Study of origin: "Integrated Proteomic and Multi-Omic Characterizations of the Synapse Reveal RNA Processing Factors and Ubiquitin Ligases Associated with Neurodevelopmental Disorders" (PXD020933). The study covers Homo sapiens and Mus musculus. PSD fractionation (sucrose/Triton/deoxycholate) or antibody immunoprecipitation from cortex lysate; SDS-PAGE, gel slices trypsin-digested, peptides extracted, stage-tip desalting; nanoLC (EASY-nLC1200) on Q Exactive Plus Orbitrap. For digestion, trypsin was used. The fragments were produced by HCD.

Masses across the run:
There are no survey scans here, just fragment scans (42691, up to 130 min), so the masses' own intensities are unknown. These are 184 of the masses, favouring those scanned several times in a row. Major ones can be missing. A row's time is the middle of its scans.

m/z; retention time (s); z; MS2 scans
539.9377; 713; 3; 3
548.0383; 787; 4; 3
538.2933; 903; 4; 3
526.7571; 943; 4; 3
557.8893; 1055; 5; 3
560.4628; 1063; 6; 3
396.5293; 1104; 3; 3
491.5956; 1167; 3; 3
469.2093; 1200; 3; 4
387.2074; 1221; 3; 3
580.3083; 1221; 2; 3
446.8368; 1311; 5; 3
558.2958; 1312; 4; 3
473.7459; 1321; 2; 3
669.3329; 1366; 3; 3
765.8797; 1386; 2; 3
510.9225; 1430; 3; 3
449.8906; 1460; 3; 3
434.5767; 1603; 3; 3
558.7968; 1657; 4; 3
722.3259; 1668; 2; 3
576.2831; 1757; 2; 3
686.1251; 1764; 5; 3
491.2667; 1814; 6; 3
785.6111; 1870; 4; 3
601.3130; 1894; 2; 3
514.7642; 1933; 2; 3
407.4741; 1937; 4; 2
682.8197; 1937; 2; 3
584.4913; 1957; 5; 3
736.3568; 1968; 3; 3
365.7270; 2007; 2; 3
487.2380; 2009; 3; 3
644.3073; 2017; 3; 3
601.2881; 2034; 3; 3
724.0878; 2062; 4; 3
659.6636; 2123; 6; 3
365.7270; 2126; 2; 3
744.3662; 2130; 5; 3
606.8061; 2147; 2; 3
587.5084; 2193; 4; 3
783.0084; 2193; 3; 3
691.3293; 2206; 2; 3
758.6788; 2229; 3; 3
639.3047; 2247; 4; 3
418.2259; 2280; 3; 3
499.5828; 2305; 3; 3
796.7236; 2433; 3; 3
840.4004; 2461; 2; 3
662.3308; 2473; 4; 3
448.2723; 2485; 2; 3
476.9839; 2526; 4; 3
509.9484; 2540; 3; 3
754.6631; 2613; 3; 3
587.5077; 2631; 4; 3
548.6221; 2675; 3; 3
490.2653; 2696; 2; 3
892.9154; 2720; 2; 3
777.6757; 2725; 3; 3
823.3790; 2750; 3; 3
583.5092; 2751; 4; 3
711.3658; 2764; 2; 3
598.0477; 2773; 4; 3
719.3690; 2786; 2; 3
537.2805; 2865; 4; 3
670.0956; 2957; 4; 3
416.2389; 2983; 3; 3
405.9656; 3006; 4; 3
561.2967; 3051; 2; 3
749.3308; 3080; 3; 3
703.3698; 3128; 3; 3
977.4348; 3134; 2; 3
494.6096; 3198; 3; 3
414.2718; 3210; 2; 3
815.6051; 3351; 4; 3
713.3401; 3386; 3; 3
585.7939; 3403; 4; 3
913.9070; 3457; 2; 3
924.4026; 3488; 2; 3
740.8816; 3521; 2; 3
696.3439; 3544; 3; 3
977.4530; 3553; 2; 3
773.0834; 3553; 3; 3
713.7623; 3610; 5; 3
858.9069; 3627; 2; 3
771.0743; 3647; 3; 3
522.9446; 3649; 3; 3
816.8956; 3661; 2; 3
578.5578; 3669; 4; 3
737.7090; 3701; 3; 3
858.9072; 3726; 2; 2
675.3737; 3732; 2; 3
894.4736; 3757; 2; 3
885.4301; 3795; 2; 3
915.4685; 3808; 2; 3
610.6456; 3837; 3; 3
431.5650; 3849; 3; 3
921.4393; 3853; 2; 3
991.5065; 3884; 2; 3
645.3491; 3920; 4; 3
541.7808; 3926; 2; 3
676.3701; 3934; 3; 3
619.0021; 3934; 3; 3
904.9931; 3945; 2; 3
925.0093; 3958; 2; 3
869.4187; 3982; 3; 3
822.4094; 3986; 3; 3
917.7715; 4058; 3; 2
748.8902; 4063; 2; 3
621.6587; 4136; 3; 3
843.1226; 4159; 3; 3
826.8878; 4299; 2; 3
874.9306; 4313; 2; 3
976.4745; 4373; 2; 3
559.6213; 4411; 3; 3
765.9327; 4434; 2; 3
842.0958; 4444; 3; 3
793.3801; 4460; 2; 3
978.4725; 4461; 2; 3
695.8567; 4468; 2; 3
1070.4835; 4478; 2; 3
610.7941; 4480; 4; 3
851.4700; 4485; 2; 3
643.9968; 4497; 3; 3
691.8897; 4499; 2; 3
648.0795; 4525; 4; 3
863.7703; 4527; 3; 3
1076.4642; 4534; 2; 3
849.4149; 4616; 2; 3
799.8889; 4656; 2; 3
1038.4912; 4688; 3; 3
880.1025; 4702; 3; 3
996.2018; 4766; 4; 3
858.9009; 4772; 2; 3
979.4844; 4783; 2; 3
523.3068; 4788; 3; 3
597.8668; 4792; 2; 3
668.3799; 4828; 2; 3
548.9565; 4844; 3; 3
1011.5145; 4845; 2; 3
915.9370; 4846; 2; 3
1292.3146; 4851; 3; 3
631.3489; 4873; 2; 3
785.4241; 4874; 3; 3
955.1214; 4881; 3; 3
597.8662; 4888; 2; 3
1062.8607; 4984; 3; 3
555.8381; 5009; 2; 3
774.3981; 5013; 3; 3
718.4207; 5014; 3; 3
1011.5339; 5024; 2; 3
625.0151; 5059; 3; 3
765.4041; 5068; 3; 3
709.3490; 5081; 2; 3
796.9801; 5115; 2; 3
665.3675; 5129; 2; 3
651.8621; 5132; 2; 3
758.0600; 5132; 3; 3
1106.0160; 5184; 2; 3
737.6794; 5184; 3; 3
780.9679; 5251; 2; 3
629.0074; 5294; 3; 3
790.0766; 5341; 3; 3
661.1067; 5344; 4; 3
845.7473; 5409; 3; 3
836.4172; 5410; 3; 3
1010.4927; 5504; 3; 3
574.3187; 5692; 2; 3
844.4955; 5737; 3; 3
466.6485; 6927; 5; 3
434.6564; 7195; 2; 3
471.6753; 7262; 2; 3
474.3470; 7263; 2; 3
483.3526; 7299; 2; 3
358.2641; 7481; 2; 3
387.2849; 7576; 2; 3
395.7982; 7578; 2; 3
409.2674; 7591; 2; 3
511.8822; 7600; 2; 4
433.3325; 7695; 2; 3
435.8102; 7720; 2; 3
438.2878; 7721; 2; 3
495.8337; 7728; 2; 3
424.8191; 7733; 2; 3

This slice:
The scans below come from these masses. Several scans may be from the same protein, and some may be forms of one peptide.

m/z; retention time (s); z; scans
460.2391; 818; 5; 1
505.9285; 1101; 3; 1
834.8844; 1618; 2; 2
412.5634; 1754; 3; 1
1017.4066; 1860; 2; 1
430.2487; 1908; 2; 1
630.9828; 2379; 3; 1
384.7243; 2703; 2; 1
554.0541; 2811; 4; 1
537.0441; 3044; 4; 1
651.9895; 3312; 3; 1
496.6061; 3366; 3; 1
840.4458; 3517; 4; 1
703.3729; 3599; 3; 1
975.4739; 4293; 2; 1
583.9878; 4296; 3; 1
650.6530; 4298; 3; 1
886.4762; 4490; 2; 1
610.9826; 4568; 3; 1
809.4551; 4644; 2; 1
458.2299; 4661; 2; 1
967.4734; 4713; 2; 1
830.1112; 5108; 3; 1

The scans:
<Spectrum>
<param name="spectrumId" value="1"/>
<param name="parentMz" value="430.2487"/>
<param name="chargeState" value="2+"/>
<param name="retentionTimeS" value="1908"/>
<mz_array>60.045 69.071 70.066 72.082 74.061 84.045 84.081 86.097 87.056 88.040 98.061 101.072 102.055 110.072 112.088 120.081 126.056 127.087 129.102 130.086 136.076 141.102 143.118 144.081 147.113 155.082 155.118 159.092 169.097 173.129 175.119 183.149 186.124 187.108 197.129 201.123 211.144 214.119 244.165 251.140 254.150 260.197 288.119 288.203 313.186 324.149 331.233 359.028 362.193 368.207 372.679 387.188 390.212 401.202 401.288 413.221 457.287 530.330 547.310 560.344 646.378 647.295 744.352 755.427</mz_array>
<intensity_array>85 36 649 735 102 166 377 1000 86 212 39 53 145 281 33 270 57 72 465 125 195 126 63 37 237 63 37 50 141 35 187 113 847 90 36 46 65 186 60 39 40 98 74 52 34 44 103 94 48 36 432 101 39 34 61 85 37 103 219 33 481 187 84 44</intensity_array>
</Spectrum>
Peak identities: y1 +K = 147.113; y2 +L = 260.197; y3 +A = 331.233; y5 +SE = 547.310; y6 +V = 646.378; b2 +NV = 214.119; b3 +V = 313.186; y1-H2O = 129.102; y1-NH3 = 130.086; a1 = 87.056; a2 = 186.124; int VS-H2O = 169.097; int VS = 187.108; int SEA = 288.119; int VSEA = 387.188; int SEAL = 401.202; imm(S) = 60.045; imm(V) = 72.082; imm(E-H2O) = 84.045; imm(K-NH3) = 84.081; imm(L/I) = 86.097; imm(E) = 102.055
Interpretation: NVVSEALK, 95%

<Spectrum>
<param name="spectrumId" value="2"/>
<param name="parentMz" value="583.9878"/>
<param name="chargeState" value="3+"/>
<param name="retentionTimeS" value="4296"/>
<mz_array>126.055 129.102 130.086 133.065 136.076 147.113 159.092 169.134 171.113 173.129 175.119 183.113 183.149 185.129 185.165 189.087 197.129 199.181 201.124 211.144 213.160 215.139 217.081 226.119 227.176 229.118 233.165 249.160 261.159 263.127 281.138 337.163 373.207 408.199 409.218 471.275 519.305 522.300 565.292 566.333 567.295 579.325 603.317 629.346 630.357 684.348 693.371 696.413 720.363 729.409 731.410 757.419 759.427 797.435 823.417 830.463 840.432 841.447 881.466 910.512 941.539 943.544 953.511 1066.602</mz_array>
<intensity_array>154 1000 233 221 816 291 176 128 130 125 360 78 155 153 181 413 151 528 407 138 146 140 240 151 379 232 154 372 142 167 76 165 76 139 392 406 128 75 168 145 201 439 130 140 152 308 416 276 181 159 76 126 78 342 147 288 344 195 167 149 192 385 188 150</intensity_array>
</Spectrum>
Peak identities: y1 +R = 175.119; y3 +FS = 409.218; y4 +L = 522.300; y5 +G = 579.325; y6 +N = 693.371; y7 +F = 840.432; y8 +I = 953.511; y9 +L = 1066.602; b6 = 684.348; b7 +L = 797.435; b8 +I = 910.512; y7-NH3 = 823.417; y11-NH3²⁺ = 629.346; a2 = 249.160; int AQH = 337.163; int AQHA = 408.199; imm(Y) = 136.076
Interpretation: LYAQHALIFNGLFSR, 98%

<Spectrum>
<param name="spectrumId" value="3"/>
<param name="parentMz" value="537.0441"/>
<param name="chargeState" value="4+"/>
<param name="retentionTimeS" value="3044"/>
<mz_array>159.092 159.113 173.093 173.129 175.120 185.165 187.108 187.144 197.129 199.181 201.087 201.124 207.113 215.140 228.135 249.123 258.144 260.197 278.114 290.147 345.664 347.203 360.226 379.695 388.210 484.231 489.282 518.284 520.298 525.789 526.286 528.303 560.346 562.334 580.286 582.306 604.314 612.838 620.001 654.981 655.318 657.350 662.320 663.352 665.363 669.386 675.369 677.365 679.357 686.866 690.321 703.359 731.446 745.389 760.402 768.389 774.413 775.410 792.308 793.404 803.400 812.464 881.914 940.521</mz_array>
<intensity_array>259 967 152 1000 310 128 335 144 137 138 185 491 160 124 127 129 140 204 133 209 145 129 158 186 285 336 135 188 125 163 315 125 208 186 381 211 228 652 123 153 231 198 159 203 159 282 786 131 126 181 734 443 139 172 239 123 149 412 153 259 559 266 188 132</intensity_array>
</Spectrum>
Peak identities: y3 +NVK = 360.226; y5 +SL = 560.346; y6 +D = 675.369; y16³⁺ = 582.306; b2 +SI = 201.124; b5²⁺ +KAD = 258.144; b10²⁺ = 528.303; b12²⁺ +EE = 657.350; a2 = 173.129
Interpretation: SIKADDKLIAEEGVDSLNVK via the M+1 peak, 75%

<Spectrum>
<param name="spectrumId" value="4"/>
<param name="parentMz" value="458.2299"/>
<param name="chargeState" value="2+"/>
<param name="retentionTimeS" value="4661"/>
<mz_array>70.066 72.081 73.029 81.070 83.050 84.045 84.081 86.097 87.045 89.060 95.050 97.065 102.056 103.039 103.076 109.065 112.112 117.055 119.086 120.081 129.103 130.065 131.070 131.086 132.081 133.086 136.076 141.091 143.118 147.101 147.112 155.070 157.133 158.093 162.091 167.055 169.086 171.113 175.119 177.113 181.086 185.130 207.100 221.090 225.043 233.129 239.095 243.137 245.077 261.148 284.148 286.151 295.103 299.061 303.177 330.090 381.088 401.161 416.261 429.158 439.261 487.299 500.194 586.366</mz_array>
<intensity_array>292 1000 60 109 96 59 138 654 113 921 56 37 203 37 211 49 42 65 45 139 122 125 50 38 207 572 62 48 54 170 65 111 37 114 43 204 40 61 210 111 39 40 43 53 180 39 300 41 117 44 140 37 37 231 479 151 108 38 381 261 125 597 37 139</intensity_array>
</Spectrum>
Peak identities: y1 +R = 175.119; y3 +GA = 303.177; y4 +L = 416.261; y5 +A = 487.299; y6 +V = 586.366; b2 +C(+39.99)W = 330.090; b3 +V = 429.158; b4 +A = 500.194; y1-NH3 = 158.093; y3-NH3 = 286.151; a3 = 401.161; imm(V) = 72.081; imm(L/I) = 86.097
Interpretation: C(+39.99)WVALGAR, 75%

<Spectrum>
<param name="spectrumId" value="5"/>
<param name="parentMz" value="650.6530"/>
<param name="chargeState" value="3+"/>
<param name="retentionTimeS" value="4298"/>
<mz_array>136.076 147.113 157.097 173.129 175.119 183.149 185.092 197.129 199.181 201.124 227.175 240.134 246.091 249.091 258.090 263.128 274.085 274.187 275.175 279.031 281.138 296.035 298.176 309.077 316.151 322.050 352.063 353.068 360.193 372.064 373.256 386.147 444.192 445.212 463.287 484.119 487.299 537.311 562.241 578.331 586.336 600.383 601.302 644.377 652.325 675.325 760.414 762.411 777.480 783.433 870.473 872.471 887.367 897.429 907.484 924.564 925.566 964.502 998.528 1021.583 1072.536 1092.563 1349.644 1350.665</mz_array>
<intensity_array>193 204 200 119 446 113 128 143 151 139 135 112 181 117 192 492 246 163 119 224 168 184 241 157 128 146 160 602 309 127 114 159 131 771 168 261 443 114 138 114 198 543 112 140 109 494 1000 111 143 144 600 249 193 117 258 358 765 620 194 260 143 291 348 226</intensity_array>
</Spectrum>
Peak identities: y1 +R = 175.119; y2 +V = 274.187; y3 +V = 373.256; y4 +N = 487.299; y5 +L = 600.383; y6 +C(+57.02) = 760.414; y7 +F = 907.484; y8 +G = 964.502; y9 +Q = 1092.563; y11 +PC(+57.02) = 1349.644; y11²⁺ = 675.325; y15²⁺ = 897.429; b2 +GV = 157.097; b6 = 601.302; int PSL = 298.176; int PC(+57.02)Q = 386.147; int PSLM(+15.99) = 445.212
Interpretation: GVPSLM(+15.99)PC(+57.02)QGFC(+57.02)LNVVR, 99%

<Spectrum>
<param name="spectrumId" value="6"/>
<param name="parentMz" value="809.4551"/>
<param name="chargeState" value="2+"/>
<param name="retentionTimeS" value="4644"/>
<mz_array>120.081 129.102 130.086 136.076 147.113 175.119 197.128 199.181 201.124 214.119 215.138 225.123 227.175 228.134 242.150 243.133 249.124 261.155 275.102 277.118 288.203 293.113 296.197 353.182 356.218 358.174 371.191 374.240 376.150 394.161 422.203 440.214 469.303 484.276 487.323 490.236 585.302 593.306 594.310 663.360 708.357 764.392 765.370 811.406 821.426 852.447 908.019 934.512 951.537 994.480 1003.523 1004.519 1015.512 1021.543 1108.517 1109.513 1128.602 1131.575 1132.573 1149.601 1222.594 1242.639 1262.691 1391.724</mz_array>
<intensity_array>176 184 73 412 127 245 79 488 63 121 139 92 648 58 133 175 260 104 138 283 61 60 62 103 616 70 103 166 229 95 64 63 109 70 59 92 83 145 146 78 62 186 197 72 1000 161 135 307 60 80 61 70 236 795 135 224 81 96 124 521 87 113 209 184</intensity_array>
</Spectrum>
Peak identities: y1 +R = 175.119; y2 +L = 288.203; y5 +NNF = 663.360; y7 +GT = 821.426; y8 +I = 934.512; y9 +S = 1021.543; y10 +Q = 1149.601; y11 +L = 1262.691; y12 +E = 1391.724; b2 +LL = 227.175; b3 +E = 356.218; b4 +L = 469.303; y9-NH3 = 1004.519; y10-NH3 = 1132.573; a2 = 199.181; int SI = 201.124; int LE-CO = 215.138; int LE-H2O = 225.123; int LQ = 242.150; int LE = 243.133; int ELQ-H2O = 353.182; int ELQ = 371.191; int LELQ = 484.276; imm(F) = 120.081
Interpretation: LLELQSIGTNNFLR, 99%

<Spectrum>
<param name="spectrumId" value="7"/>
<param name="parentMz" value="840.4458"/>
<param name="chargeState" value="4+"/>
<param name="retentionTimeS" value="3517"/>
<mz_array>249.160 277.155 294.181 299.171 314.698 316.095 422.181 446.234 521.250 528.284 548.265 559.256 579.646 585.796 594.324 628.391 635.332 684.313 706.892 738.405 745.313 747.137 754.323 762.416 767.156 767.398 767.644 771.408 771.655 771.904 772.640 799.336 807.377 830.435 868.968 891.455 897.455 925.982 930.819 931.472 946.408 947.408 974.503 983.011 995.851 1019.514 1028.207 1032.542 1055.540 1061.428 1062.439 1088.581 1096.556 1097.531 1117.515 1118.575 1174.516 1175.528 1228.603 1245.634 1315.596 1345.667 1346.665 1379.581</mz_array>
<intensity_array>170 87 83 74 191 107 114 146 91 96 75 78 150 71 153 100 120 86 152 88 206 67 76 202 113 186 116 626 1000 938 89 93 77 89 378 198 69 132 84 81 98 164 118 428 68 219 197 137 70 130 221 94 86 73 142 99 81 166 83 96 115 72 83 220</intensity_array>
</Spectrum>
Peak identities: y5 = 628.391; y5²⁺ = 314.698; y10²⁺ = 528.284; y11²⁺ +D = 585.796; y12²⁺ +V = 635.332; y16²⁺ = 868.968; y16³⁺ = 579.646; y17²⁺ +N = 925.982; y18²⁺ +N = 983.011; y19²⁺ +V = 1032.542; y23³⁺ = 830.435; y26²⁺ +GGS = 1345.667; y26³⁺ = 897.455; y29³⁺ +PVV = 995.851; y29⁴⁺ = 747.137; y30³⁺ +P = 1028.207; y30⁴⁺ = 771.408; b2 +YL = 277.155; y18-NH3²⁺ = 974.503; a2 = 249.160; int PPV = 294.181; y30⁴⁺ iso1 = 771.655; y30⁴⁺ iso2 = 771.904
Interpretation: YLPPVVGGSPAEQVNNPELKVDASGPDVPTRR, 90%

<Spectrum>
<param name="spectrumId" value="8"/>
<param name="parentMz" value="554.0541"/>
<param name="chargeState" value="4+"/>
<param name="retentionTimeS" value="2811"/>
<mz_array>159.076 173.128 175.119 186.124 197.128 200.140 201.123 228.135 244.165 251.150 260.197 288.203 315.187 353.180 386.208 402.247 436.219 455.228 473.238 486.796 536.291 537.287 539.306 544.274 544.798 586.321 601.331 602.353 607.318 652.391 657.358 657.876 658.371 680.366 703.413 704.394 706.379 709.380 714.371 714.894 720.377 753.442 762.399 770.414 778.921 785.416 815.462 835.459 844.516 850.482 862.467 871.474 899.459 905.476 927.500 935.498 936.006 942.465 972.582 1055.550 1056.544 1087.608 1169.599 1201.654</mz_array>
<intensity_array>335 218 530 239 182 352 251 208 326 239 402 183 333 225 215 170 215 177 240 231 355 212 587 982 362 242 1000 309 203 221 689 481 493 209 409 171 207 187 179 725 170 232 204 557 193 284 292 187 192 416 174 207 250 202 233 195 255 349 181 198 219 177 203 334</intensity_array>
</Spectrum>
Peak identities: -
Interpretation: not identified

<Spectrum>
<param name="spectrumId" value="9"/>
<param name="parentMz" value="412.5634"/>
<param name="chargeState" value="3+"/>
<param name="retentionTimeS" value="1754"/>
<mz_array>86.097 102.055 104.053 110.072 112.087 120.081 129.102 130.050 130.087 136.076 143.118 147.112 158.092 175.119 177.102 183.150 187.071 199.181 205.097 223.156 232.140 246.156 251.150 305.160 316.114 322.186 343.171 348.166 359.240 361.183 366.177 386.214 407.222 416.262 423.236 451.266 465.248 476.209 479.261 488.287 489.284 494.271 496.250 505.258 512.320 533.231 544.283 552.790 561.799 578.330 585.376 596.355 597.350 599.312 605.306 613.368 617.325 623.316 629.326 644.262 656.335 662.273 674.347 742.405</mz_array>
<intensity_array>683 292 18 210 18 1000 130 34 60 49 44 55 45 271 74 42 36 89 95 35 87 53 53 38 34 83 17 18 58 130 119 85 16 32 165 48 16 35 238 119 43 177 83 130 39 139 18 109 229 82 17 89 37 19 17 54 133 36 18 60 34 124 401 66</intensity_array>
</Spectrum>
Peak identities: y1 +R = 175.119; y2 +F = 322.186; y3 +T = 423.236; y4 +A = 494.271; y5 +E = 623.316; y8²⁺ +RET = 505.258; y9²⁺ +I = 561.799; b4 = 512.320; b5 +T = 613.368; b6 +E = 742.405; y1-NH3 = 158.092; y2-NH3 = 305.160; y5-H2O = 605.306; y8-H2O²⁺ = 496.250; y9-H2O²⁺ = 552.790; a2 = 199.181; a5 = 585.376; imm(L/I) = 86.097; imm(E) = 102.055; imm(R-NH3) = 112.087; imm(F) = 120.081
Interpretation: LIRETEATFR, 99%

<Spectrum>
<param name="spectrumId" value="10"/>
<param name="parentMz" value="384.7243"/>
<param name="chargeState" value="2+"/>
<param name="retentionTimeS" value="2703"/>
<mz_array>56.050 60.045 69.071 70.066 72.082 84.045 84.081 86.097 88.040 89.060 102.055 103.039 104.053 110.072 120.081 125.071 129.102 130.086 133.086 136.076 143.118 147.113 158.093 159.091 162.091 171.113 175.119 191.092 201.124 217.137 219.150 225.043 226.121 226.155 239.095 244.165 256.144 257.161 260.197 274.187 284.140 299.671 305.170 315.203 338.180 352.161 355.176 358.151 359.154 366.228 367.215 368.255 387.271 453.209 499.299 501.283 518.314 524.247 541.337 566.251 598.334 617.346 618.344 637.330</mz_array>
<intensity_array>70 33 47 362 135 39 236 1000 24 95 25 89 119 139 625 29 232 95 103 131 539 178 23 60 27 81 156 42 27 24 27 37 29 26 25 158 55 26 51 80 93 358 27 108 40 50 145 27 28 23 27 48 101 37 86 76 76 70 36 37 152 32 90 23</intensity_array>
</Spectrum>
Peak identities: y1 +K = 147.113; y2 +P = 244.165; y3 +A = 315.203; y4 +W = 501.283; y5 +P = 598.334; y5²⁺ = 299.671; b2 +GL = 171.113; y1-H2O = 129.102; y1-NH3 = 130.086; y2-H2O = 226.155; a2 = 143.118; int PW-CO = 256.144; int PW = 284.140; int PWA = 355.176; imm(P) = 70.066; imm(K-NH3) = 84.081; imm(L/I) = 86.097; imm(W) = 159.091
Interpretation: GLPWAPK, 99%

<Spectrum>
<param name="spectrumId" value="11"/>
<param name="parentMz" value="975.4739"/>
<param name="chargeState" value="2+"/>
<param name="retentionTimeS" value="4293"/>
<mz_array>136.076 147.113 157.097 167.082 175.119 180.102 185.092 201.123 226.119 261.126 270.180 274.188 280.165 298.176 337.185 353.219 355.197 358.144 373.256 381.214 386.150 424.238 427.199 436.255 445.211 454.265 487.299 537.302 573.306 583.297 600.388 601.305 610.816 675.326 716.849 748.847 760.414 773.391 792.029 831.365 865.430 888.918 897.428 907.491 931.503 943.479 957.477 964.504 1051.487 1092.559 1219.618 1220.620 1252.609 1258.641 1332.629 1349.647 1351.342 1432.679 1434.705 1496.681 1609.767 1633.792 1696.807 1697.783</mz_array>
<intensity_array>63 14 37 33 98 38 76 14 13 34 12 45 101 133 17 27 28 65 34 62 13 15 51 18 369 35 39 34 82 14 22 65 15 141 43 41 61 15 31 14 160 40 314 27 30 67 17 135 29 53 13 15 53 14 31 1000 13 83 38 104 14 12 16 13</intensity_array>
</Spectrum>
The same neutral mass as scan 5, in a different charge state and at about the same time. Shared peaks include scan 5's y5, y6, y7, y8, y9, y11, y11²⁺ and y15²⁺.
Peak identities: y1 +R = 175.119; y2 +V = 274.188; y3 +V = 373.256; y4 +N = 487.299; y5 +L = 600.388; y6 +C(+57.02) = 760.414; y7 +F = 907.491; y8 +G = 964.504; y9 +Q = 1092.559; y11 +PC(+57.02) = 1349.647; y11²⁺ = 675.326; y12 +M(+15.99) = 1496.681; y12²⁺ = 748.847; y13 +L = 1609.767; y14 +S = 1696.807; y15²⁺ +P = 897.428; b2 +GV = 157.097; b5 +PSL = 454.265; b6 +M(+15.99) = 601.305; y11-NH3 = 1332.629; y12-CH4SO = 1432.679; y12-CH4SO²⁺ = 716.849; y15-CH4SO²⁺ = 865.430; y15-NH3²⁺ = 888.918; b5-H2O = 436.255; b6-CH4SO = 537.302; b6-H2O = 583.297; a6 = 573.306; precursor-CH4SO²⁺ = 943.479; int PS-H2O = 167.082; int PS = 185.092; int SL = 201.123; int LM(+15.99) = 261.126; int PSL-H2O = 280.165; int PSL = 298.176; int PC(+57.02)Q = 386.150; int PSLM(+15.99) = 445.211
Interpretation: GVPSLM(+15.99)PC(+57.02)QGFC(+57.02)LNVVR, 99%

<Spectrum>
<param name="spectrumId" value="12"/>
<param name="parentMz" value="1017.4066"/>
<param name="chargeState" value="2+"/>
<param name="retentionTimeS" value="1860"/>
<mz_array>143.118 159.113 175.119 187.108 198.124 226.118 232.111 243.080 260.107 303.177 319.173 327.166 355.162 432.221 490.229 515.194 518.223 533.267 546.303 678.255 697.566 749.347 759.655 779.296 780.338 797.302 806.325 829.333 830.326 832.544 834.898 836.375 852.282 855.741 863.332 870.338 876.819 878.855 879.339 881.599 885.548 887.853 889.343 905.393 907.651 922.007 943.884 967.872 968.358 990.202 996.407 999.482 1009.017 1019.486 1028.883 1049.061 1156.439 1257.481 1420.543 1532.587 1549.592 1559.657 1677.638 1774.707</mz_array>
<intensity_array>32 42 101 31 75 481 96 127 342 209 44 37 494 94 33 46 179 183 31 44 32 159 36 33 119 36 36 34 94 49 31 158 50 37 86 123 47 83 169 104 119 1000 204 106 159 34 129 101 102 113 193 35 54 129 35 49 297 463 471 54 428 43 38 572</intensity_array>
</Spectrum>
Peak identities: y1 +R = 175.119; y2 +Q = 303.177; y3 +E = 432.221; y4 +T = 533.267; y6 +SE = 749.347; y7 +S = 836.375; y8 +C(+57.02) = 996.407; y9 +C(+57.02) = 1156.439; y10 +T = 1257.481; y11 +Y = 1420.543; y12 +E = 1549.592; y13 +Q = 1677.638; y14 +P = 1774.707; y14²⁺ = 887.853; y15²⁺ +C(+57.02) = 967.872; b2 +VC(+57.02) = 260.107; y13-H2O²⁺ = 830.326; y14-H2O²⁺ = 878.855; y14-NH3²⁺ = 879.339; a2 = 232.111; int PQ-CO = 198.124; int PQ = 226.118; int PQE = 355.162; int C(+57.02)PQE = 515.194; int PQEY = 518.223
Interpretation: VC(+57.02)PQEYTC(+57.02)C(+57.02)SSETEQR, 99%

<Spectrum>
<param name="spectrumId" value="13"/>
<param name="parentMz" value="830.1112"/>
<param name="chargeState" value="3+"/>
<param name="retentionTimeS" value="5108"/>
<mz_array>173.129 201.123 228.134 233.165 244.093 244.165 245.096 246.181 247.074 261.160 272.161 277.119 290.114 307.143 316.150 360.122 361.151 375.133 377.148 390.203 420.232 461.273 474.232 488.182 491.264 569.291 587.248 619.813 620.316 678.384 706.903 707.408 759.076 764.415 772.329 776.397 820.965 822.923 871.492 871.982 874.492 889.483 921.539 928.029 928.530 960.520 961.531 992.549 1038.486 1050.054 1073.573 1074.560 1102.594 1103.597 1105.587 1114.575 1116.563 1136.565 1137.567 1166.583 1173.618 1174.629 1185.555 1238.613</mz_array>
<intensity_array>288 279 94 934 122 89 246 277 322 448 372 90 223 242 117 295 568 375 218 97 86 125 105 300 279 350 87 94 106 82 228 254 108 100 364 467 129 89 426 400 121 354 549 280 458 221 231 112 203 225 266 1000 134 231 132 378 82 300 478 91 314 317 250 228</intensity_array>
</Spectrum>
Peak identities: y2 +C(+57.02)K = 307.143; y3 +L = 420.232; y4 +A = 491.264; y8 = 928.530; y12²⁺ = 706.903; y13²⁺ +D = 764.415; y14²⁺ +L = 820.965; y15²⁺ +T = 871.492; y16²⁺ +L = 928.029; y17²⁺ +E = 992.549; y18²⁺ +D = 1050.054; y19²⁺ +E = 1114.575; b2 +LF = 261.160; b3 +E = 390.203; y2-NH3 = 290.114; y4-NH3 = 474.232; y19-H2O²⁺ = 1105.587; a2 = 233.165; y12²⁺ iso1 = 707.408
Interpretation: LFEDELTLDNLTRPQLVALC(+57.02)K, 99%

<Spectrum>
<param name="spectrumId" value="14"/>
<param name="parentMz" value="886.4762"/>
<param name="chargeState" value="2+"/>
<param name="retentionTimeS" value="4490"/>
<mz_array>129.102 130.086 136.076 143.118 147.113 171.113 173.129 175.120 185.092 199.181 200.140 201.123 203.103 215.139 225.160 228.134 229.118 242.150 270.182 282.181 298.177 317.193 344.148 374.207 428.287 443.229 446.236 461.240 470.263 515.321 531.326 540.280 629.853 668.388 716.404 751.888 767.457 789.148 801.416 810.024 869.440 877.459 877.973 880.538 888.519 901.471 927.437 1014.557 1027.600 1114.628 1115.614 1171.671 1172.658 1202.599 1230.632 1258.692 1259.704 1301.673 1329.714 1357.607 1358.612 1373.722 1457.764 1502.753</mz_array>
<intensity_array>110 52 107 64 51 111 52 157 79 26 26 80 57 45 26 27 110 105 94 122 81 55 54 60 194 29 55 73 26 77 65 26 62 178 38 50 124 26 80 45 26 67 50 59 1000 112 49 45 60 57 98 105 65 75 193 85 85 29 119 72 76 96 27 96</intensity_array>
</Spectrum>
Peak identities: y1 +R = 175.120; y3 +AA = 317.193; y5 +TL = 531.326; y6 +H = 668.388; y7 +V = 767.457; y8 +L = 880.538; y9 +F = 1027.600; y10 +S = 1114.628; y11 +G = 1171.671; y12 +S = 1258.692; y12²⁺ = 629.853; y13 +D = 1373.722; y14 +E = 1502.753; y14²⁺ = 751.888; y15²⁺ +V = 801.416; b2 +GL = 171.113; b3 +V = 270.182; a2 = 143.118; precursor-H2O²⁺ = 877.459; precursor-NH3²⁺ = 877.973; int VED = 344.148; y12 iso1 = 1259.704
Interpretation: GLVEDSGSFLVHTLAAR, 99%

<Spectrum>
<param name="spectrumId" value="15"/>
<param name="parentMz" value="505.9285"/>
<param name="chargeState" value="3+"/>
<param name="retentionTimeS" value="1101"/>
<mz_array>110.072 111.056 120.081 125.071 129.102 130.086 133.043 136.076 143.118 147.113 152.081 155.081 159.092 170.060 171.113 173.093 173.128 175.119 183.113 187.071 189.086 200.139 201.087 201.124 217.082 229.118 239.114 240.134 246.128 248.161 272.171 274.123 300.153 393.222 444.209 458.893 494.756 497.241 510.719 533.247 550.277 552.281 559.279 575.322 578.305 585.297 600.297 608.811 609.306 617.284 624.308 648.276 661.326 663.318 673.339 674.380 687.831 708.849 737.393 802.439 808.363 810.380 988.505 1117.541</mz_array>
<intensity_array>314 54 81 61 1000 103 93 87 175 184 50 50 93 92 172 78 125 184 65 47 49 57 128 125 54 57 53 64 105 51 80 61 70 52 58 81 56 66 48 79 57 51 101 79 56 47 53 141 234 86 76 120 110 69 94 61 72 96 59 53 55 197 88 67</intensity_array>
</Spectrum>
Peak identities: y1 +K = 147.113; y5 = 575.322; y6 +V = 674.380; y7 +Q = 802.439; y9 +GE = 988.505; y9²⁺ = 494.756; y10 +E = 1117.541; y10²⁺ = 559.279; y11²⁺ +V = 608.811; y12²⁺ +E = 673.339; y13²⁺ +A = 708.849; b2 +VA = 171.113; b3 +E = 300.153; b6 +VEG = 585.297; y1-H2O = 129.102; y1-NH3 = 130.086; y2-H2O = 200.139; y2-NH3 = 201.124; y10-H2O²⁺ = 550.277; y11-NH3²⁺ = 600.297; a2 = 143.118
Interpretation: VAEVEGEQVDNKAK, 99%

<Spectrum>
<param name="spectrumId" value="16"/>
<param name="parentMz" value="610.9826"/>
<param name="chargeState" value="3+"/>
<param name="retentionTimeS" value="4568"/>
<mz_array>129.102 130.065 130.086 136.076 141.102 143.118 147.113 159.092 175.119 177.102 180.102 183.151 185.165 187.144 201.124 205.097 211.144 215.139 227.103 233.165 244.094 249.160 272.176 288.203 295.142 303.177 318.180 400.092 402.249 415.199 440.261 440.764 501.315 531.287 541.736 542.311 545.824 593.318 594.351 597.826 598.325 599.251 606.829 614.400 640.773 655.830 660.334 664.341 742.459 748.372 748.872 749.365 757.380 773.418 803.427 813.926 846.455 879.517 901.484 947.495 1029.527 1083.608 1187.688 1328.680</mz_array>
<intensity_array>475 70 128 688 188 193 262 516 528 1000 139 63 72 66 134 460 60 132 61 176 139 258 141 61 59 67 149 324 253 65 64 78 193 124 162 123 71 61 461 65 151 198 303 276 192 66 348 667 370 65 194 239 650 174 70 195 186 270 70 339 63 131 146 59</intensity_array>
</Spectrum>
Peak identities: y1 +R = 175.119; y2 +Q = 303.177; y3 +V = 402.249; y4 +V = 501.315; y5 +L = 614.400; y6 +Q = 742.459; y7 +H = 879.517; y7²⁺ = 440.261; y9 +GF = 1083.608; y9²⁺ = 542.311; y10²⁺ +E = 606.829; y11²⁺ +D = 664.341; y12²⁺ +W = 757.380; y13²⁺ +L = 813.926; b2 +GF = 205.097; b3 +L = 318.180; y10-H2O²⁺ = 597.826; y11-NH3²⁺ = 655.830; y12-H2O²⁺ = 748.372; y12-NH3²⁺ = 748.872; a2 = 177.102; int LWD = 415.199; imm(W) = 159.092
Interpretation: GFLWDEGFHQLVVQR, 99%

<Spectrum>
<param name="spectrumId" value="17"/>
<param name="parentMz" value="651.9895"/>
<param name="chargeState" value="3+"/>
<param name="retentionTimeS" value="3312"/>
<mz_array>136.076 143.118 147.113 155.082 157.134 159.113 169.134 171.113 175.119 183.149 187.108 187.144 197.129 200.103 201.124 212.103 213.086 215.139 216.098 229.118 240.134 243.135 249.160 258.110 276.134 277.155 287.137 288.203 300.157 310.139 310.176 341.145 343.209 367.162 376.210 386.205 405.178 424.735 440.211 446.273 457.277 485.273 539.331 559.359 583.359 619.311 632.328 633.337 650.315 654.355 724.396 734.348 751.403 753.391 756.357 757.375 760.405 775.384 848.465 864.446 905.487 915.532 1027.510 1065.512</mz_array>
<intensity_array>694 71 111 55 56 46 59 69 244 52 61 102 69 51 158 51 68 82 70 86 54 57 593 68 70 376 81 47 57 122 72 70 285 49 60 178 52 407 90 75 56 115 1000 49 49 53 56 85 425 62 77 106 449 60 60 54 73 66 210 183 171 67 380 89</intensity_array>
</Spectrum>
Peak identities: y1 +R = 175.119; y3 +PA = 343.209; y5 +PV = 539.331; y6 +D = 654.355; y7 +P = 751.403; y7²⁺ = 376.210; y8 +P = 848.465; y8²⁺ = 424.735; y9 +G = 905.487; y10 +C(+57.02) = 1065.512; b2 +VS = 187.108; b4 +AQ = 386.205; b5 +V = 485.273; b7 +FQ = 760.405; b3-H2O = 240.134; a2 = 159.113; a5 = 457.277; int SAQ = 287.137; int PPD = 310.139; int GPPD = 367.162; int FQE = 405.178
Interpretation: VSAQVFQEC(+57.02)GPPDPVPAR, 99%

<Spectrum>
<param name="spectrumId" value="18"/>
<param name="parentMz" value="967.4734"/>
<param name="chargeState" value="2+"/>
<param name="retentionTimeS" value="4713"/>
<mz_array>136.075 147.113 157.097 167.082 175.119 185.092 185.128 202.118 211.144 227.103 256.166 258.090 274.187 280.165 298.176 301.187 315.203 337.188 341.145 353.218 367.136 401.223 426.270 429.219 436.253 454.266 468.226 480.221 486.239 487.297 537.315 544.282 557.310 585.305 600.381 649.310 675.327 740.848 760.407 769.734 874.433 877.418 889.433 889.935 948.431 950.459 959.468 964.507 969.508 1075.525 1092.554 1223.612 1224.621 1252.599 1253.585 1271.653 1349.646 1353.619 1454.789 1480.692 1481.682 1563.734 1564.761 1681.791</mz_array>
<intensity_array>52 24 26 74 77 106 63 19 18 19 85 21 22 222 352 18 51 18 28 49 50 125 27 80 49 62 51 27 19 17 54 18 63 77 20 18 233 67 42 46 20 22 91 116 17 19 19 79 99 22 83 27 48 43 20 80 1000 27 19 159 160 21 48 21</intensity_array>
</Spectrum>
Relative to scan 11, the neutral mass is about 16.00 Da lighter. The peaks in common include scan 11's y2, y4, y5, y6, y8, y9, y11 and y11²⁺. Shifted by that mass, divided by the ion's charge: scan 11's b6 to 585.305, y12 to 1480.692, y12²⁺ to 740.848, y15²⁺ to 889.433.
Peak identities: y1 +R = 175.119; y2 +V = 274.187; y4 +NV = 487.297; y5 +L = 600.381; y6 +C(+57.02) = 760.407; y8 +GF = 964.507; y9 +Q = 1092.554; y10 +C(+57.02) = 1252.599; y11 +P = 1349.646; y11²⁺ = 675.327; y12 +M = 1480.692; y12²⁺ = 740.848; y15²⁺ +PSL = 889.433; b2 +GV = 157.097; b5 +PSL = 454.266; b6 +M = 585.305; y9-NH3 = 1075.525; b5-H2O = 436.253; a5 = 426.270; a6 = 557.310; int PS-H2O = 167.082; int PS = 185.092; int PC(+57.02) = 258.090; int PSL-H2O = 280.165; int PSL = 298.176; int PSLM = 429.219; y15²⁺ iso1 = 889.935
Interpretation: GVPSLMPC(+57.02)QGFC(+57.02)LNVVR, 99%

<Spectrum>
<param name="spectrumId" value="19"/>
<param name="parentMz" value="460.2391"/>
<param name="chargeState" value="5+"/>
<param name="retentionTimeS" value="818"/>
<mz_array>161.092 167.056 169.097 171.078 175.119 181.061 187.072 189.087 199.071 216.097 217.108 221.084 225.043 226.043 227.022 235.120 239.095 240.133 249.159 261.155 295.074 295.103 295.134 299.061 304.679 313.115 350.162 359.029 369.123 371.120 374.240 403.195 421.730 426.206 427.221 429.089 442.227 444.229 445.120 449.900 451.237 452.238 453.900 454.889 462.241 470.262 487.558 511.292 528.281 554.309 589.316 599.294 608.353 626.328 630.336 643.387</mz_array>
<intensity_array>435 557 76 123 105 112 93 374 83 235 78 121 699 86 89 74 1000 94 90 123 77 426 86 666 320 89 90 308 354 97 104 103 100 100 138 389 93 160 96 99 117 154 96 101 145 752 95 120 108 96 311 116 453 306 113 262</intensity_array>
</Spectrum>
Peak identities: y2 +NK = 261.155; y3 +L = 374.240; y4 +H = 511.292; y5 +P = 608.353; y5²⁺ = 304.679; y7²⁺ +PH = 421.730; y8²⁺ +P = 470.262; y10²⁺ +PA = 554.309; y16³⁺ = 589.316; b2 +ST = 189.087; b2-H2O = 171.078; a2 = 161.092
Interpretation: STSQQGEESKKPAPPHPHLNK, 90%

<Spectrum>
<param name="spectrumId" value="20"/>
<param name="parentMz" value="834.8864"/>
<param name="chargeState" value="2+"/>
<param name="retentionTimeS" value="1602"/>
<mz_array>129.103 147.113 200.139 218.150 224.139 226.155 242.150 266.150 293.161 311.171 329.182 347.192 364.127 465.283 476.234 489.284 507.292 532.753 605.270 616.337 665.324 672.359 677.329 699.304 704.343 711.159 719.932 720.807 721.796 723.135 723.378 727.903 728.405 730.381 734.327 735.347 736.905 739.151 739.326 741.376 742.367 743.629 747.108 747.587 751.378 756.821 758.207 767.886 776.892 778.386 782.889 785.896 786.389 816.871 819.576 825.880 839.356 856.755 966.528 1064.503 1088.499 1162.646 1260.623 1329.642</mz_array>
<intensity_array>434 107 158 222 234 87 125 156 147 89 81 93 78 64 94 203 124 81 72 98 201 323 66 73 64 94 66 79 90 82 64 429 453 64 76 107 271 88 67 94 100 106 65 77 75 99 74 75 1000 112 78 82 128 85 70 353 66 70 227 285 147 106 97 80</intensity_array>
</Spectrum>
Peak identities: y1 +K = 147.113; y2 +A = 218.150; y3 +E = 347.192; y4 +E = 476.234; y5 +E = 605.270; b8 = 1064.503; b8²⁺ = 532.753; y1-H2O = 129.103; y2-H2O = 200.139; y3-H2O = 329.182; y6-H2O = 734.327; precursor-H2O²⁺ = 825.880
Interpretation: KC(+57.02)SRQQEFEEEAK, 90%

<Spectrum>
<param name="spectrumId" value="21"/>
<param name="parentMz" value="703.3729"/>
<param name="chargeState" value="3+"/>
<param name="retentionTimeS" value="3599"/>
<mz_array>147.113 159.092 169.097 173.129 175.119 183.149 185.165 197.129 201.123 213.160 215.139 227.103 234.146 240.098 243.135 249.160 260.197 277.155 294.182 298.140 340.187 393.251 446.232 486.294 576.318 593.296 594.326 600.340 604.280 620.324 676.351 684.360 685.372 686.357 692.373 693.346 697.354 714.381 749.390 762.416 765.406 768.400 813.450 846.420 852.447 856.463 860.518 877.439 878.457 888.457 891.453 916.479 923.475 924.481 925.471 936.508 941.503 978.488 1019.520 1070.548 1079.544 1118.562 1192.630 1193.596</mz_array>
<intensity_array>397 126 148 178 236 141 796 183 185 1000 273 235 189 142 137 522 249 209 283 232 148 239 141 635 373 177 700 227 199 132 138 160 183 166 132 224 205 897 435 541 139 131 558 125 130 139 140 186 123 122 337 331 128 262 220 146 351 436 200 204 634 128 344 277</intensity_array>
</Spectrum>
Peak identities: y1 +K = 147.113; y2 +L = 260.197; y4 +PE = 486.294; y5 +N = 600.340; y6 +N = 714.381; y7 +V = 813.450; y8 +Q = 941.503; y9 +E = 1070.548; y18²⁺ = 916.479; b2 +YL = 277.155; y6-NH3 = 697.354; y8-NH3 = 924.481; a2 = 249.160; int PPV = 294.182; int PAE = 298.140; int PEL = 340.187; int PPVV = 393.251
Interpretation: YLPPVVGGSPAEQVNNPELK, 90%

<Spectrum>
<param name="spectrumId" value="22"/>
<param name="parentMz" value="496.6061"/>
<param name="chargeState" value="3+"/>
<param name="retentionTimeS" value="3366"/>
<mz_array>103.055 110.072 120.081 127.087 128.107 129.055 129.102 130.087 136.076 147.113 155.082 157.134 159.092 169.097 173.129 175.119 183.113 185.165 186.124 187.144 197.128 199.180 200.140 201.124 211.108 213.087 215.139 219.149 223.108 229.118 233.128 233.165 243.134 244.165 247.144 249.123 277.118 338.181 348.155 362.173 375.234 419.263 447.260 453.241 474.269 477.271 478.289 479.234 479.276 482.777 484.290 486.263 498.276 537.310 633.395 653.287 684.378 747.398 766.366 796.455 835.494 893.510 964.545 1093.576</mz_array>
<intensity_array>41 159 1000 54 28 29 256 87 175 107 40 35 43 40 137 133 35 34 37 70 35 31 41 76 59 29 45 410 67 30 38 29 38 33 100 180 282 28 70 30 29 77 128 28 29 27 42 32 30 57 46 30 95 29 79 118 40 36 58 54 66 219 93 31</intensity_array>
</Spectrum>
Peak identities: y1 +K = 147.113; y4 +SGK = 419.263; y6 +TL = 633.395; y7 +Y = 796.455; y8 +P = 893.510; y8²⁺ = 447.260; y9 +A = 964.545; y9²⁺ = 482.777; b2 +FV = 247.144; y1-H2O = 129.102; y1-NH3 = 130.087; y9-NH3²⁺ = 474.269; a2 = 219.149; int AP = 169.097; int LS-CO = 173.129; int LS-H2O = 183.113; int GK = 186.124; int TL-CO = 187.144; int TL-H2O = 197.128; int LS = 201.124; int TL = 215.139; int FE-CO = 249.123; int FE = 277.118; int FEA = 348.155; int PYT = 362.173; imm(F) = 120.081; imm(Y) = 136.076
Interpretation: FVFEAPYTLSGKK via the M+1 peak, 90%

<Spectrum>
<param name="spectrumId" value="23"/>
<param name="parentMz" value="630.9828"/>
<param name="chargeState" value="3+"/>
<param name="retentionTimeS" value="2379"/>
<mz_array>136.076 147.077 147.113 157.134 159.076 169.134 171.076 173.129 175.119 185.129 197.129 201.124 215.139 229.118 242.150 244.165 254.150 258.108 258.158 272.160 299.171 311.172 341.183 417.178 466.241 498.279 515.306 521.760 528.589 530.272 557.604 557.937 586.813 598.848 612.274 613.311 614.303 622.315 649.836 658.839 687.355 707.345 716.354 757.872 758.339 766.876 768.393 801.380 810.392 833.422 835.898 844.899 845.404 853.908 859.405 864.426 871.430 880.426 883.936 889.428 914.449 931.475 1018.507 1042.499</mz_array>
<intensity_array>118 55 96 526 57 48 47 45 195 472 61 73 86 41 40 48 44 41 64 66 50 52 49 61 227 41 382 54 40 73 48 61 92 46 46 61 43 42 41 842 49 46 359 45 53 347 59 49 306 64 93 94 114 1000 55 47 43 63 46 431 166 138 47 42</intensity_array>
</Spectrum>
Peak identities: y1 +R = 175.119; y4 +SPR = 515.306; y4²⁺ = 258.158; y6 +GD = 687.355; y8 +PF = 931.475; y8²⁺ = 466.241; y9²⁺ +Q = 530.272; y10²⁺ +L = 586.813; y12²⁺ +GS = 658.839; y13²⁺ +D = 716.354; y14²⁺ +T = 766.876; y15²⁺ +S = 810.392; y16²⁺ +S = 853.908; y17²⁺ +A = 889.428; b2 +LA = 185.129; b3 +S = 272.160; y4-NH3 = 498.279; y5-NH3 = 613.311; y8-NH3 = 914.449; y9-NH3 = 1042.499; y9-NH3²⁺ = 521.760; y12-H2O²⁺ = 649.836; y13-H2O²⁺ = 707.345; y14-H2O²⁺ = 757.872; y15-H2O²⁺ = 801.380; y16-H2O²⁺ = 844.899; y16-NH3²⁺ = 845.404; y17-H2O²⁺ = 880.426; b3-H2O = 254.150; b4-H2O = 341.183; a2 = 157.134; a3 = 244.165; int AS = 159.076; int SL-CO = 173.129; int SL = 201.124; int LQ = 242.150; int PFGD = 417.178
Interpretation: LASSTDGSLQPFGDSPRR, 99%

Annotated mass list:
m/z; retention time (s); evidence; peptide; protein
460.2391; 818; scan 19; STSQQGEESKKPAPPHPHLNK; SYN3
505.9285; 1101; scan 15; VAEVEGEQVDNKAK; LETM1
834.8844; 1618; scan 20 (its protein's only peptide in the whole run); KC(+57.02)SRQQEFEEEAK; APTX (rests on one peptide)
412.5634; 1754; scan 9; LIRETEATFR; GPC2
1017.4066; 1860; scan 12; VC(+57.02)PQEYTC(+57.02)C(+57.02)SSETEQR; GPC2
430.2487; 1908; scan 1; NVVSEALK; GPC2
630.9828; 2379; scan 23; LASSTDGSLQPFGDSPRR; GPC2
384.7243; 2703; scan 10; GLPWAPK; STRIP1 (or a close relative)
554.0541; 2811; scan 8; unknown; -
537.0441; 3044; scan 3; SIKADDKLIAEEGVDSLNVK via the M+1 peak (uncertain); LETM1, if the peptide is right
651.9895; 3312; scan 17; VSAQVFQEC(+57.02)GPPDPVPAR; GPC2
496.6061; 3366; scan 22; FVFEAPYTLSGKK via the M+1 peak; -
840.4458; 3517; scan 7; YLPPVVGGSPAEQVNNPELKVDASGPDVPTRR; GPC2
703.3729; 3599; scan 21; YLPPVVGGSPAEQVNNPELK; GPC2
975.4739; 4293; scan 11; GVPSLM(+15.99)PC(+57.02)QGFC(+57.02)LNVVR; GPC2
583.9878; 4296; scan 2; LYAQHALIFNGLFSR; GPC2
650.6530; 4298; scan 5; GVPSLM(+15.99)PC(+57.02)QGFC(+57.02)LNVVR; GPC2
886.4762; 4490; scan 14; GLVEDSGSFLVHTLAAR; GPC2
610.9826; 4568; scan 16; GFLWDEGFHQLVVQR; MOGS
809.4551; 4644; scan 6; LLELQSIGTNNFLR; LETM1
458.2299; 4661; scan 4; C(+39.99)WVALGAR (uncertain); MOGS, if the peptide is right
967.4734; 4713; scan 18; GVPSLMPC(+57.02)QGFC(+57.02)LNVVR; GPC2
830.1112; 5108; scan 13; LFEDELTLDNLTRPQLVALC(+57.02)K; LETM1

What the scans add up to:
- Scans 1, 2, 5, 7, 9, 11, 12, 14, 17, 18, 21 and 23: 10 peptides of Glypican-2 (GPC2, Q8N158). These scans cover residues 61-103, 133-147, 195-212, 236-243, 265-281, 338-355 and 438-469 of its 579 residues.
- Scans 6, 13 and 15: 3 peptides of Mitochondrial proton/calcium exchanger protein (LETM1, O95202). These scans cover residues 311-345 and 452-465 of its 739 residues. Scan 3 may belong here too.